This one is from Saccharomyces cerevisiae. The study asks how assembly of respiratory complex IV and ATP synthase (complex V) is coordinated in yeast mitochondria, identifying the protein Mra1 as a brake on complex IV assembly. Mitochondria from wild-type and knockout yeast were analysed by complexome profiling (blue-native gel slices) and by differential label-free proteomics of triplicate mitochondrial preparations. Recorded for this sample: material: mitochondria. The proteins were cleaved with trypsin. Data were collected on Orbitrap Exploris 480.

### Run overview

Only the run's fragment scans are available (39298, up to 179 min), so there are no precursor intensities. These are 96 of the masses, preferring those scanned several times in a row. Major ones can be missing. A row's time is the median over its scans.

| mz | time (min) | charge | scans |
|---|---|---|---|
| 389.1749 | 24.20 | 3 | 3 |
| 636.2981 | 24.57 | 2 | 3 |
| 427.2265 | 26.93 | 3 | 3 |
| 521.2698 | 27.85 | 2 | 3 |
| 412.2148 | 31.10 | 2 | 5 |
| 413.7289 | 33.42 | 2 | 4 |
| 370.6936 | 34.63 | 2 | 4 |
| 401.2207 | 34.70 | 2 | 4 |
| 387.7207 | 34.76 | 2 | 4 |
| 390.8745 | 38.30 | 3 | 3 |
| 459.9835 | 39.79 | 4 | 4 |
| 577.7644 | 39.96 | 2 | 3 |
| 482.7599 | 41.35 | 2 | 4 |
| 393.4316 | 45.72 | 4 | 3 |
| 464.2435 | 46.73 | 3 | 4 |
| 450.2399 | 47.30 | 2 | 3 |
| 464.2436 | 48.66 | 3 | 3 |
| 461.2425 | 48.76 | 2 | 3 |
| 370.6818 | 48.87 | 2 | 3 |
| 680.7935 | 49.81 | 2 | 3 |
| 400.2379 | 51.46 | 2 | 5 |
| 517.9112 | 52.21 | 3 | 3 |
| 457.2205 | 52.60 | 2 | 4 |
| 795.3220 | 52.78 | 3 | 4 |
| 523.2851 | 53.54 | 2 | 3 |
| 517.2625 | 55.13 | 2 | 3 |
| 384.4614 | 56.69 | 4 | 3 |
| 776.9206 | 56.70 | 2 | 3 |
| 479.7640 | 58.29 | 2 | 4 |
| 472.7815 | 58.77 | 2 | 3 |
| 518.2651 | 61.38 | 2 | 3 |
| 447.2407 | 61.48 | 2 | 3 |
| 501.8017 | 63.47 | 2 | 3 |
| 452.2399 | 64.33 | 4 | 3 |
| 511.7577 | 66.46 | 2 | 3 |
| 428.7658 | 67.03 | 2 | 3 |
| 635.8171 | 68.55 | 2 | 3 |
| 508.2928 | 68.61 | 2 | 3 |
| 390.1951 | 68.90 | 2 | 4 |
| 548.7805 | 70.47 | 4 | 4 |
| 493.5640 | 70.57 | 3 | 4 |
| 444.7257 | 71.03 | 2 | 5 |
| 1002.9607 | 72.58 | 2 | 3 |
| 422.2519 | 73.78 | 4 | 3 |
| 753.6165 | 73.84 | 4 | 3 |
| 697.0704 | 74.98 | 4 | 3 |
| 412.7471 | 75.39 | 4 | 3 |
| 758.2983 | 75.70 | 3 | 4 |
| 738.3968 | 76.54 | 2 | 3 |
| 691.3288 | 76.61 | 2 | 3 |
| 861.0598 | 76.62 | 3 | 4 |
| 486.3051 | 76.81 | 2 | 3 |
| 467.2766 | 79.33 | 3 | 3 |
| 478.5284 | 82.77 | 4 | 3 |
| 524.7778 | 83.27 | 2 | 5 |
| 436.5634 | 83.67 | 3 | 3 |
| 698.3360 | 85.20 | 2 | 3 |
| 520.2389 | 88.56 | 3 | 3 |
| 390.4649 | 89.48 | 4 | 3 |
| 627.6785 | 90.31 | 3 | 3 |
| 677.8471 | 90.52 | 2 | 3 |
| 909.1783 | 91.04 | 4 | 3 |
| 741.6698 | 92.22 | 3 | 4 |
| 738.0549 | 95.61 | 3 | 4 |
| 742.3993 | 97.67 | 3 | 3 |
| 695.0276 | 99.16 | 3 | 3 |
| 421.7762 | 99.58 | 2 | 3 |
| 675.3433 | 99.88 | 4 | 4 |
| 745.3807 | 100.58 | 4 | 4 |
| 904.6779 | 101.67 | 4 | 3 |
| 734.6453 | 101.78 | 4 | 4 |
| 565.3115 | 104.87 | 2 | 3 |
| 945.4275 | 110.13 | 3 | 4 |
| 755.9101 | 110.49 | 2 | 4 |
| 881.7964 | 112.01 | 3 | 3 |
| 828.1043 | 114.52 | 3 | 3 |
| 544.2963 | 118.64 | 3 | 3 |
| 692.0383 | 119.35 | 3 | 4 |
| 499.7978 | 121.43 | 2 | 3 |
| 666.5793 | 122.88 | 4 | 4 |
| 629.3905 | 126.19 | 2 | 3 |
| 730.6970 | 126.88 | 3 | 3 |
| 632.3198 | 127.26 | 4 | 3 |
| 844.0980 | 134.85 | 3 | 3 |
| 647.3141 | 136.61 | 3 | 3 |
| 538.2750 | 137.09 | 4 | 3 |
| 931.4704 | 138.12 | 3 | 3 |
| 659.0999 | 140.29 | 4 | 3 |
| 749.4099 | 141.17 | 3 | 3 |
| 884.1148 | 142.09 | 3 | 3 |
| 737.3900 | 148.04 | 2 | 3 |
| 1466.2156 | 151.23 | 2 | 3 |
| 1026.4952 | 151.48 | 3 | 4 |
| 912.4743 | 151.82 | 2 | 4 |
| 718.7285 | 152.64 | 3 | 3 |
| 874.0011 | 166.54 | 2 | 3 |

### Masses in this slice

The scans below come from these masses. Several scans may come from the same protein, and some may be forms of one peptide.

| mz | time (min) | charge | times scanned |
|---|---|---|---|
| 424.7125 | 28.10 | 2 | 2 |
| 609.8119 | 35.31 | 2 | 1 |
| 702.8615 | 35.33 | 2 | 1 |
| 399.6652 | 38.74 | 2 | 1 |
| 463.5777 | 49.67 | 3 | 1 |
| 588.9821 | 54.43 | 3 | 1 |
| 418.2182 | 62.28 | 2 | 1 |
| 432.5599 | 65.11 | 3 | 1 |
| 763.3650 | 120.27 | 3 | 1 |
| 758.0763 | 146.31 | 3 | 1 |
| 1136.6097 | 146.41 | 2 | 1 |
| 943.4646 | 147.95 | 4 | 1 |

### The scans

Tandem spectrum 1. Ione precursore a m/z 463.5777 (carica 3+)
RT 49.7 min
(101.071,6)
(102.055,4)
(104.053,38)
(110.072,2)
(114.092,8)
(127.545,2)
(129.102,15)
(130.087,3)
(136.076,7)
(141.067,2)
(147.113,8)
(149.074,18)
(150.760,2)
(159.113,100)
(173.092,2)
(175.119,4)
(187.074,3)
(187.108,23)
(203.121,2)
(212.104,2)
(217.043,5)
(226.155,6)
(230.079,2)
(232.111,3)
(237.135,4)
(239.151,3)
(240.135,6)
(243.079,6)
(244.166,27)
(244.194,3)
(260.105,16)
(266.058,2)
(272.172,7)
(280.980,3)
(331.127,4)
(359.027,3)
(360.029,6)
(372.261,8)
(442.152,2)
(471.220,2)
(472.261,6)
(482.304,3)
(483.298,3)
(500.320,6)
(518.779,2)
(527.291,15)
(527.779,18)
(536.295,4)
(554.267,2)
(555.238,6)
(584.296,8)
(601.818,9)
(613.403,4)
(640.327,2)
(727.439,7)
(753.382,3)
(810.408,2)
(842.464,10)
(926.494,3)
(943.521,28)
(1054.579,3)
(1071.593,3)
Interpretation: SVMQTDNLQKPK 99%
Source protein: Mitochondrial glycine transporter YMC1 (YMC1, P32331)
Matched peaks: 101.07 imm(Q), 104.05 imm(M), 129.10 y1-H2O, 130.09 y1-NH3, 147.11 y1, 159.11 a2, 187.11 b2, 226.16 y2-H2O, 230.08 internal-DN, 232.11 internal-MQ-CO, 244.17 y2, 260.11 internal-MQ, 331.13 internal-TDN, 372.26 y3, 471.22 internal-DNLQ, 472.26 y8^2, 483.30 y4-NH3, 500.32 y4, 527.29 y9-H2O^2, 527.78 y9-NH3^2, 536.30 y9^2, 601.82 y10^2, 613.40 y5, 926.49 y8-NH3, 943.52 y8

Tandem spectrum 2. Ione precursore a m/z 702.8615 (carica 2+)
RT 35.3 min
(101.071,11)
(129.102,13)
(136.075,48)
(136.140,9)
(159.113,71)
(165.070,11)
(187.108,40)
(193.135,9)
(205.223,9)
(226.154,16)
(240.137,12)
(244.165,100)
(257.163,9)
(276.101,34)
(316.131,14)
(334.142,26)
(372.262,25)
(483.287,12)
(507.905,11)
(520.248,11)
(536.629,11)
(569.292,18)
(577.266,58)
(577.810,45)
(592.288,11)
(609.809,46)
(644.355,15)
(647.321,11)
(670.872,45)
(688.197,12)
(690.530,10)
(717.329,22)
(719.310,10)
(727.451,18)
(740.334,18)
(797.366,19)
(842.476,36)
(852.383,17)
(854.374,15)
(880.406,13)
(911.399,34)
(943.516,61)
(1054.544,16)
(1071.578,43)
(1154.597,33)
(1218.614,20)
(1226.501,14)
Against scan 1, the neutral mass is about 16.00 Da heavier. Shared peaks include that scan's b2, y2, y3 and y8. Moved by the same mass, divided by the ion's charge: scan 1's y10^2 to 609.81.
Interpretation: SVM[+15.9949]QTDNLQKPK 99%
Source protein: Mitochondrial glycine transporter YMC1 (YMC1, P32331)
Matched peaks: 101.07 imm(Q), 129.10 y1-H2O, 159.11 a2, 187.11 b2, 226.15 y2-H2O, 244.17 y2, 276.10 internal-M[+15.9949]Q, 316.13 b3-H2O, 334.14 b3, 372.26 y3, 483.29 y4-NH3, 577.81 y10-CH4SO^2, 609.81 y10^2, 727.45 y6, 842.48 y7, 943.52 y8, 1054.54 y9-NH3, 1071.58 y9, 1218.61 y10

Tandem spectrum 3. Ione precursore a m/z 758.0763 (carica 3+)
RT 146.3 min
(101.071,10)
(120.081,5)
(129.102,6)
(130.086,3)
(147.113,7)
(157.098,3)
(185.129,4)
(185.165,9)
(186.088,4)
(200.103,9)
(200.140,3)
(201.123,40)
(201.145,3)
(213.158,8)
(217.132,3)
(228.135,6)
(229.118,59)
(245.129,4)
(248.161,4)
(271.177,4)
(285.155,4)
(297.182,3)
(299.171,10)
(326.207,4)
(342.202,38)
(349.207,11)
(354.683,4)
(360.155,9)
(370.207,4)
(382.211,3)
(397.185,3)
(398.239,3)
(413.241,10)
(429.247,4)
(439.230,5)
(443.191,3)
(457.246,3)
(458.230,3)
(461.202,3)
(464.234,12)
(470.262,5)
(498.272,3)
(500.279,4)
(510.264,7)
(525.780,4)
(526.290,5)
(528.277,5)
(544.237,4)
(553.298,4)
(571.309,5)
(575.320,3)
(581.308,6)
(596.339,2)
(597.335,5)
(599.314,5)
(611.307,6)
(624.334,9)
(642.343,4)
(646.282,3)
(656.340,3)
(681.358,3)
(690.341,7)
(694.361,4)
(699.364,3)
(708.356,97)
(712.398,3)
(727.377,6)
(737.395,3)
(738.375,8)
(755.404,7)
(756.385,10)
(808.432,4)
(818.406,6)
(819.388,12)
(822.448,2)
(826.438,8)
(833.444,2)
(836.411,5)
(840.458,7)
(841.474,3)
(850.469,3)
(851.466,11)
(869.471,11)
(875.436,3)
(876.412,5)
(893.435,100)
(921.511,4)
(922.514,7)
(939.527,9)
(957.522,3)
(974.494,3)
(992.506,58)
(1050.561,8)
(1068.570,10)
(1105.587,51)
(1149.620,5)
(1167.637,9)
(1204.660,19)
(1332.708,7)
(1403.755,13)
Interpretation: DLLAGTAGGIAQVLVGQPFDTTK 99%
Source protein: Mitochondrial glycine transporter YMC1 (YMC1, P32331)
Matched peaks: 101.07 imm(Q), 120.08 imm(F), 129.10 y1-H2O, 130.09 y1-NH3, 147.11 y1, 157.10 internal-VG, 185.13 internal-LA, 185.17 internal-VL-CO, 186.09 internal-GQ, 200.10 internal-AQ, 200.14 internal-QV-CO, 201.12 a2, 213.16 internal-VL, 217.13 internal-PF-CO, 228.14 internal-QV, 229.12 b2, 245.13 internal-PF, 248.16 y2, 285.16 internal-VGQ, 299.17 internal-AQV, 342.20 b3, 349.21 y3, 354.68 y6^2, 360.16 internal-PFD, 370.21 internal-GIAQ, 382.21 internal-VGQP, 398.24 internal-LVGQ, 413.24 b4, 461.20 internal-PFDT, 464.23 y4, 470.26 b5, 553.30 y10^2, 571.31 b6, 611.31 y5, 624.33 b7-H2O, 642.34 b7, 681.36 b8-H2O, 690.34 y6-H2O, 699.36 b8, 708.36 y6, 738.38 b9-H2O, 756.39 b9, 818.41 y7-H2O, 819.39 y7-NH3, 836.41 y7, 841.47 a10, 851.47 y17^2, 869.47 b10, 875.44 y8-H2O, 876.41 y8-NH3, 893.44 y8, 974.49 y9-H2O, 992.51 y9, 1050.56 b12-H2O, 1068.57 b12, 1105.59 y10, 1149.62 b13-H2O, 1167.64 b13, 1204.66 y11, 1332.71 y12, 1403.76 y13

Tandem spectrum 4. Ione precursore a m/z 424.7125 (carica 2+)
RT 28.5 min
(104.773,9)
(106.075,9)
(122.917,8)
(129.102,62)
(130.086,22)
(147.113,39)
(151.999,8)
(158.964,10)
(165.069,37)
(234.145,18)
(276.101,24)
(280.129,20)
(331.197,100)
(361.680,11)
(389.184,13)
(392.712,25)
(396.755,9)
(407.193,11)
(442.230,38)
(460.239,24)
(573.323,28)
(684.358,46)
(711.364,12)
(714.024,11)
Interpretation: M[+15.9949]QLEPSK 99%
Source protein: Mitochondrial glycine transporter (HEM25, Q07534) (or a close relative)
Matched peaks: 129.10 y1-H2O, 130.09 y1-NH3, 147.11 y1, 234.15 y2, 276.10 b2, 331.20 y3, 389.18 b3, 392.71 precursor-CH4SO^2, 442.23 y4-H2O, 460.24 y4, 573.32 y5, 684.36 y6-NH3

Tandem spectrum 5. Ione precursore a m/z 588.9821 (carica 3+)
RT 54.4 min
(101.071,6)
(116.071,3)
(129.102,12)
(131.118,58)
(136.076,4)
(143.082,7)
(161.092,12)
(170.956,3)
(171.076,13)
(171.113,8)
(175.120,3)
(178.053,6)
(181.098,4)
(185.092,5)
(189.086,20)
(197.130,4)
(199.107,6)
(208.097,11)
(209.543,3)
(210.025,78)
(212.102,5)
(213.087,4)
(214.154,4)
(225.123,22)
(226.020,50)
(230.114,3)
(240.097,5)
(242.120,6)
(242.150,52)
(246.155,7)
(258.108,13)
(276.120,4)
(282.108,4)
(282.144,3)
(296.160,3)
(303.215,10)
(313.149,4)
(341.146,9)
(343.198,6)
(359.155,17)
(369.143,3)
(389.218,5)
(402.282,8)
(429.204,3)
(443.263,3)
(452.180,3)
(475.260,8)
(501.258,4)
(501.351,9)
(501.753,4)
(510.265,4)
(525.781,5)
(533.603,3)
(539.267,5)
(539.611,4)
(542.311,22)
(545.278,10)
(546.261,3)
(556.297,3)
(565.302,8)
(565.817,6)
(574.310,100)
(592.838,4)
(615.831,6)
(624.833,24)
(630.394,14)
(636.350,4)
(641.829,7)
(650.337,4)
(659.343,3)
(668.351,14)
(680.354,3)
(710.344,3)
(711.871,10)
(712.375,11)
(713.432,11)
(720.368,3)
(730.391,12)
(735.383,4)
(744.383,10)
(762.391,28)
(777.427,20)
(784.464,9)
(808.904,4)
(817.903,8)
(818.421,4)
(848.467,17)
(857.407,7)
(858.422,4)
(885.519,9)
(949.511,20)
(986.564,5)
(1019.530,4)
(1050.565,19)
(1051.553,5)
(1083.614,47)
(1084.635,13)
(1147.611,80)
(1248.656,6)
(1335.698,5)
Interpretation: LQTSSTPTTAM[+15.9949]EVVRK 90%
Source protein: Mitochondrial glycine transporter YMC1 (YMC1, P32331)
Matched peaks: 101.07 imm(Q), 129.10 y1-H2O, 161.09 internal-TS-CO, 171.08 internal-TS-H2O, 171.11 internal-TP-CO, 181.10 internal-TP-H2O, 189.09 internal-TS, 199.11 internal-TP, 212.10 internal-QT-H2O, 214.15 a2, 225.12 b2-NH3, 230.11 internal-QT, 242.15 b2, 258.11 internal-TSS-H2O, 276.12 internal-TSS, 303.22 y2, 343.20 b3, 389.22 y6^2, 402.28 y3, 443.26 y8-CH4SO^2, 475.26 y8^2, 501.35 y4, 525.78 y9^2, 542.31 y10-CH4SO^2, 565.30 y10-H2O^2, 574.31 y10^2, 592.84 y11-CH4SO^2, 615.83 y11-H2O^2, 624.83 y11^2, 630.39 y5, 636.35 y12-CH4SO^2, 659.34 y12-H2O^2, 668.35 y12^2, 711.87 y13^2, 712.38 y13^2+i, 713.43 y6-CH4SO, 730.39 y14-CH4SO^2, 762.39 y14^2, 777.43 y6, 784.46 y7-CH4SO, 817.90 y15-NH3^2, 848.47 y7, 885.52 y8-CH4SO, 949.51 y8, 986.56 y9-CH4SO, 1050.57 y9, 1083.61 y10-CH4SO, 1147.61 y10, 1248.66 y11, 1335.70 y12

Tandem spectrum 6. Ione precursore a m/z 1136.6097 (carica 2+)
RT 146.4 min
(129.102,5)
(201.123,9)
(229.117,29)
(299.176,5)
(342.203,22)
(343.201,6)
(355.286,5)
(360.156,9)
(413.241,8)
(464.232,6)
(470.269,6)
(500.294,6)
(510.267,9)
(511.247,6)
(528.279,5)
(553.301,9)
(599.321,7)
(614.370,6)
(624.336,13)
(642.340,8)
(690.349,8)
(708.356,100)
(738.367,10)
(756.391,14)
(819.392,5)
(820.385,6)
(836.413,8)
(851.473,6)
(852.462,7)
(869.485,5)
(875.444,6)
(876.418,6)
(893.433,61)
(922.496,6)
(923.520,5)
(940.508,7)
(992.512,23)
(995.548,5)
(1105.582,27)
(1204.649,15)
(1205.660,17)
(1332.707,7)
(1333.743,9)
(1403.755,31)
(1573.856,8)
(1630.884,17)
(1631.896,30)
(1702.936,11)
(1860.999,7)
The same neutral mass as scan 3, in a different charge state and at about the same time. The peaks in common include scan 3's y7, y8, y9, y10, y11, y12, y13 and y17^2.
Interpretation: DLLAGTAGGIAQVLVGQPFDTTK 99%
Source protein: Mitochondrial glycine transporter YMC1 (YMC1, P32331)
Matched peaks: 129.10 y1-H2O, 201.12 a2, 229.12 b2, 342.20 b3, 360.16 internal-PFD, 413.24 b4, 464.23 y4, 470.27 b5, 553.30 b6-H2O, 624.34 b7-H2O, 642.34 b7, 690.35 y6-H2O, 708.36 y6, 738.37 b9-H2O, 756.39 b9, 819.39 y7-NH3, 836.41 y7, 851.47 y17^2, 869.49 b10, 876.42 y8-NH3, 893.43 y8, 922.50 b11-H2O, 940.51 b11, 992.51 y9, 1105.58 y10, 1204.65 y11, 1205.66 y11+i, 1332.71 y12, 1403.76 y13, 1573.86 y15, 1630.88 y16, 1631.90 y16+i

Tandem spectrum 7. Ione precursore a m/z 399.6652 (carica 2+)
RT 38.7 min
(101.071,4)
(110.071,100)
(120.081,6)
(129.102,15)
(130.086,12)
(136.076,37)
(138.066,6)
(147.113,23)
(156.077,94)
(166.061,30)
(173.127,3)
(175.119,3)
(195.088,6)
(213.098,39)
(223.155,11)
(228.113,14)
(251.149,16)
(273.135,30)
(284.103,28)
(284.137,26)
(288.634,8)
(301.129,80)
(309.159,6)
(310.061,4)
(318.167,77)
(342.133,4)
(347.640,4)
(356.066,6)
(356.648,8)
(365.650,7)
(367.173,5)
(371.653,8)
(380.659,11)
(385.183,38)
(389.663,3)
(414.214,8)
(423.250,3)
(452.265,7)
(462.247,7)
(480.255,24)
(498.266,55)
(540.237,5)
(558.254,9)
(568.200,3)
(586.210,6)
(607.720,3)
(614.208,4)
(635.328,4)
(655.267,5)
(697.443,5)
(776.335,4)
Interpretation: not identified

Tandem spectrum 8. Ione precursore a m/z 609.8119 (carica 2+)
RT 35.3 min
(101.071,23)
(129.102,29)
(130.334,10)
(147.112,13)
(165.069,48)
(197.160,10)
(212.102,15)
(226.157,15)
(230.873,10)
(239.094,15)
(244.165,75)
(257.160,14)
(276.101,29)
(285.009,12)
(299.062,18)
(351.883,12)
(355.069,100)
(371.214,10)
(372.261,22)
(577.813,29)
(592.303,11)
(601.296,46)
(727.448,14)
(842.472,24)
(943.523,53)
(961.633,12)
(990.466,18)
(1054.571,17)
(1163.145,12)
Compared with scan 2, the neutral mass is about 186.10 Da lighter. Recurring here: scan 2's y2, y3, y6, y7 and y8.
Interpretation: M[+15.9949]QTDNLQKPK 99%
Source protein: Mitochondrial glycine transporter YMC1 (YMC1, P32331)
Matched peaks: 101.07 imm(Q), 129.10 y1-H2O, 147.11 y1, 212.10 b2-CH4SO, 226.16 y2-H2O, 244.17 y2, 257.16 internal-QK, 276.10 b2, 372.26 y3, 577.81 precursor-CH4SO^2, 601.30 precursor-NH3^2, 727.45 y6, 842.47 y7, 943.52 y8

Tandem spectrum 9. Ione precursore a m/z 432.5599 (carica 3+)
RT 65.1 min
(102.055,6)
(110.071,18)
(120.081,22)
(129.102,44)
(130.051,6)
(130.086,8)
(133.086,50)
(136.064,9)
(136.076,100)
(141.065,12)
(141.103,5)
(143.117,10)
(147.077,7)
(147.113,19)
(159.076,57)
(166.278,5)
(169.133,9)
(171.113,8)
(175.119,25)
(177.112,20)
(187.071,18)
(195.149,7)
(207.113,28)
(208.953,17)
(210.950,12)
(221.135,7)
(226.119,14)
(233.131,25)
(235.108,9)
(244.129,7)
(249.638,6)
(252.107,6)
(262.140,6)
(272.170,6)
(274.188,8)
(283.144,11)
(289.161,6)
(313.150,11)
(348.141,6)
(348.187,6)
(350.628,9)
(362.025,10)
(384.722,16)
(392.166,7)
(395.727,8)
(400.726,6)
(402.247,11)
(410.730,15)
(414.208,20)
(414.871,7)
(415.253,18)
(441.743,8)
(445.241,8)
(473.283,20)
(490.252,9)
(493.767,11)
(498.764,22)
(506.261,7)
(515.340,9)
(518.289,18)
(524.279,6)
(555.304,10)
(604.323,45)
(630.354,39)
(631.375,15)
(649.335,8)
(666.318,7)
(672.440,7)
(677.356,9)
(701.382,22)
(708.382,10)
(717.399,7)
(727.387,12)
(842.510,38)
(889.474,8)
Interpretation: DALNNHLGISNK 99%
Source protein: Protoporphyrinogen oxidase (HEM14, P40012)
Matched peaks: 110.07 imm(H), 129.10 y1-H2O, 130.09 y1-NH3, 147.11 y1, 159.08 a2, 187.07 b2, 244.13 y2-NH3, 348.19 y3, 384.72 y7^2, 441.74 y8^2, 490.25 y9-NH3^2, 498.76 y9^2, 518.29 y5, 555.30 y10^2, 631.38 y6

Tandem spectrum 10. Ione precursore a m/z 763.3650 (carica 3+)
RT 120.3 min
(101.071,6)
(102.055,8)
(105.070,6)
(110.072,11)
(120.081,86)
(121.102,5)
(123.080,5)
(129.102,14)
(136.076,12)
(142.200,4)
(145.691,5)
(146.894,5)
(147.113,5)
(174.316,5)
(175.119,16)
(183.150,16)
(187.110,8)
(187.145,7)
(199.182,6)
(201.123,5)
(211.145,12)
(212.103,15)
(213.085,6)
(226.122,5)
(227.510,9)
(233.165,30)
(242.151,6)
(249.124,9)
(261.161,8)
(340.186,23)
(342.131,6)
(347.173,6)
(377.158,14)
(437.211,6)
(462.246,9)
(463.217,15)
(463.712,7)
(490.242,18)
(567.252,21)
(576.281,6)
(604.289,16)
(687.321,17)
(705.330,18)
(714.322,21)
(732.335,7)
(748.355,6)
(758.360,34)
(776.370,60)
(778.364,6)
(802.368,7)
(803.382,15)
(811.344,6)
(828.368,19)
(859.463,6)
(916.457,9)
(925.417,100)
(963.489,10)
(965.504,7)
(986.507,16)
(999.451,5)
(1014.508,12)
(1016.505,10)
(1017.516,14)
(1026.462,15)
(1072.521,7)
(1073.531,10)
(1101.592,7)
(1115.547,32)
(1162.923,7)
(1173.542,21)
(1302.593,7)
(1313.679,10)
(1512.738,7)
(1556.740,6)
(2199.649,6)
Interpretation: [-17.0265]-QQHINTAPIEFTPNFGYGDR 99%
Source protein: Protoheme IX farnesyltransferase, mitochondrial (COX10, P21592)
Matched peaks: 101.07 imm(Q), 102.06 imm(E), 110.07 imm(H), 120.08 imm(F), 136.08 imm(Y), 175.12 y1, 183.15 internal-PI-CO, 211.15 internal-PI, 212.10 a2, 249.12 internal-FT, 340.19 internal-PIE, 347.17 y3, 377.16 b3, 437.21 b8^2, 462.25 a4, 463.22 y8^2, 490.24 b4, 567.25 y5, 604.29 b5, 687.32 b6-H2O, 705.33 b6, 714.32 y6, 748.36 y13-NH3^2, 758.36 b7-H2O, 776.37 b7, 811.34 y7-NH3, 828.37 y7, 925.42 y8, 986.51 b9, 1026.46 y9, 1115.55 b10, 1173.54 y10, 1302.59 y11, 1512.74 y13, 1556.74 b14-H2O

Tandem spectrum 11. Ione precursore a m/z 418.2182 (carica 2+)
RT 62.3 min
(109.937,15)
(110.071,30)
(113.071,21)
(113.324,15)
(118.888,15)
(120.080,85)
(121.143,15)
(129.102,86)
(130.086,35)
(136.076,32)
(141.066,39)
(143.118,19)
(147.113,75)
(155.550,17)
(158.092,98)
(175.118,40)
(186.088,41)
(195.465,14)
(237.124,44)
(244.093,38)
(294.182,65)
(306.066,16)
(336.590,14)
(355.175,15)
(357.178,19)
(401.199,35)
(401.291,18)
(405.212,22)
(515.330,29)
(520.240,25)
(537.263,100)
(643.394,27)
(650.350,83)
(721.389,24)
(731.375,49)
Interpretation: NALNEFK 99%
Source protein: Protoporphyrinogen oxidase (HEM14, P40012)
Matched peaks: 120.08 imm(F), 129.10 y1-H2O, 130.09 y1-NH3, 147.11 y1, 158.09 a2, 186.09 b2, 244.09 internal-NE, 294.18 y2, 357.18 internal-LNE, 405.21 y3-H2O, 520.24 y4-NH3, 537.26 y4, 650.35 y5, 721.39 y6

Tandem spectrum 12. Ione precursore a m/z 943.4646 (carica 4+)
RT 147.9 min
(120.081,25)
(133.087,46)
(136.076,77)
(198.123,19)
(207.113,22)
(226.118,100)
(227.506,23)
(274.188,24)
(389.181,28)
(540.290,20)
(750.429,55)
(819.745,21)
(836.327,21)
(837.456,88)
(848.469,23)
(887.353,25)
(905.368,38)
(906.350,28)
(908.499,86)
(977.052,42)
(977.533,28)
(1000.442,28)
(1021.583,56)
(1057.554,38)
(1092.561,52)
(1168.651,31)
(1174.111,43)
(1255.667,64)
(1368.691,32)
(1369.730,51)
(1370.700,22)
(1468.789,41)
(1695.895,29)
Interpretation: NADM[+15.9949]SSTLSLPQYYAC[+57.0215]GVTGGIVNSFLASPIEHVR 90%
Source protein: Mitochondrial glycine transporter YMC1 (YMC1, P32331)
Matched peaks: 120.08 imm(F), 136.08 imm(Y), 198.12 internal-PQ-CO, 226.12 internal-PQ, 274.19 y2, 389.18 internal-PQY, 540.29 y4, 750.43 y6, 837.46 y7, 848.47 y16^2, 905.37 b9-H2O, 906.35 b9-NH3, 908.50 y8, 1021.58 y9, 1092.56 y21^2, 1168.65 y10, 1174.11 y22^2, 1255.67 y11, 1369.73 y12, 1468.79 y13, 1695.90 y16

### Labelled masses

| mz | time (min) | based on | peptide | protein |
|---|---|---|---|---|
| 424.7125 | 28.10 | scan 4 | M[+15.9949]QLEPSK | HEM25 (or a close relative) |
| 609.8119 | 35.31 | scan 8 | M[+15.9949]QTDNLQKPK | YMC1 |
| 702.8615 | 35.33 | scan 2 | SVM[+15.9949]QTDNLQKPK | YMC1 |
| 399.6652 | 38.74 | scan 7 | no label | - |
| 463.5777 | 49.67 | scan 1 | SVMQTDNLQKPK | YMC1 |
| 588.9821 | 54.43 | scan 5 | LQTSSTPTTAM[+15.9949]EVVRK | YMC1 |
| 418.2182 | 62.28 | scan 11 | NALNEFK | HEM14 |
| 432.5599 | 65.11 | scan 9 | DALNNHLGISNK | HEM14 |
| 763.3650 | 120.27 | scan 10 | [-17.0265]-QQHINTAPIEFTPNFGYGDR | COX10 |
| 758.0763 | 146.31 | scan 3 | DLLAGTAGGIAQVLVGQPFDTTK | YMC1 |
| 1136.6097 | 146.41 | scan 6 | DLLAGTAGGIAQVLVGQPFDTTK | YMC1 |
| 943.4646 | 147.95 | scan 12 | NADM[+15.9949]SSTLSLPQYYAC[+57.0215]GVTGGIVNSFLASPIEHVR | YMC1 |

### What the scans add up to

- Scans 1, 2, 3, 5, 6, 8 and 12: 5 peptides of Mitochondrial glycine transporter YMC1 (YMC1, P32331). These scans cover residues 28-50, 53-68, 111-145 and 245-256 of its 307 residues.
- Scans 9 and 11: 2 peptides of Protoporphyrinogen oxidase (HEM14, P40012). These scans cover residues 284-290 and 457-468 of its 539 residues.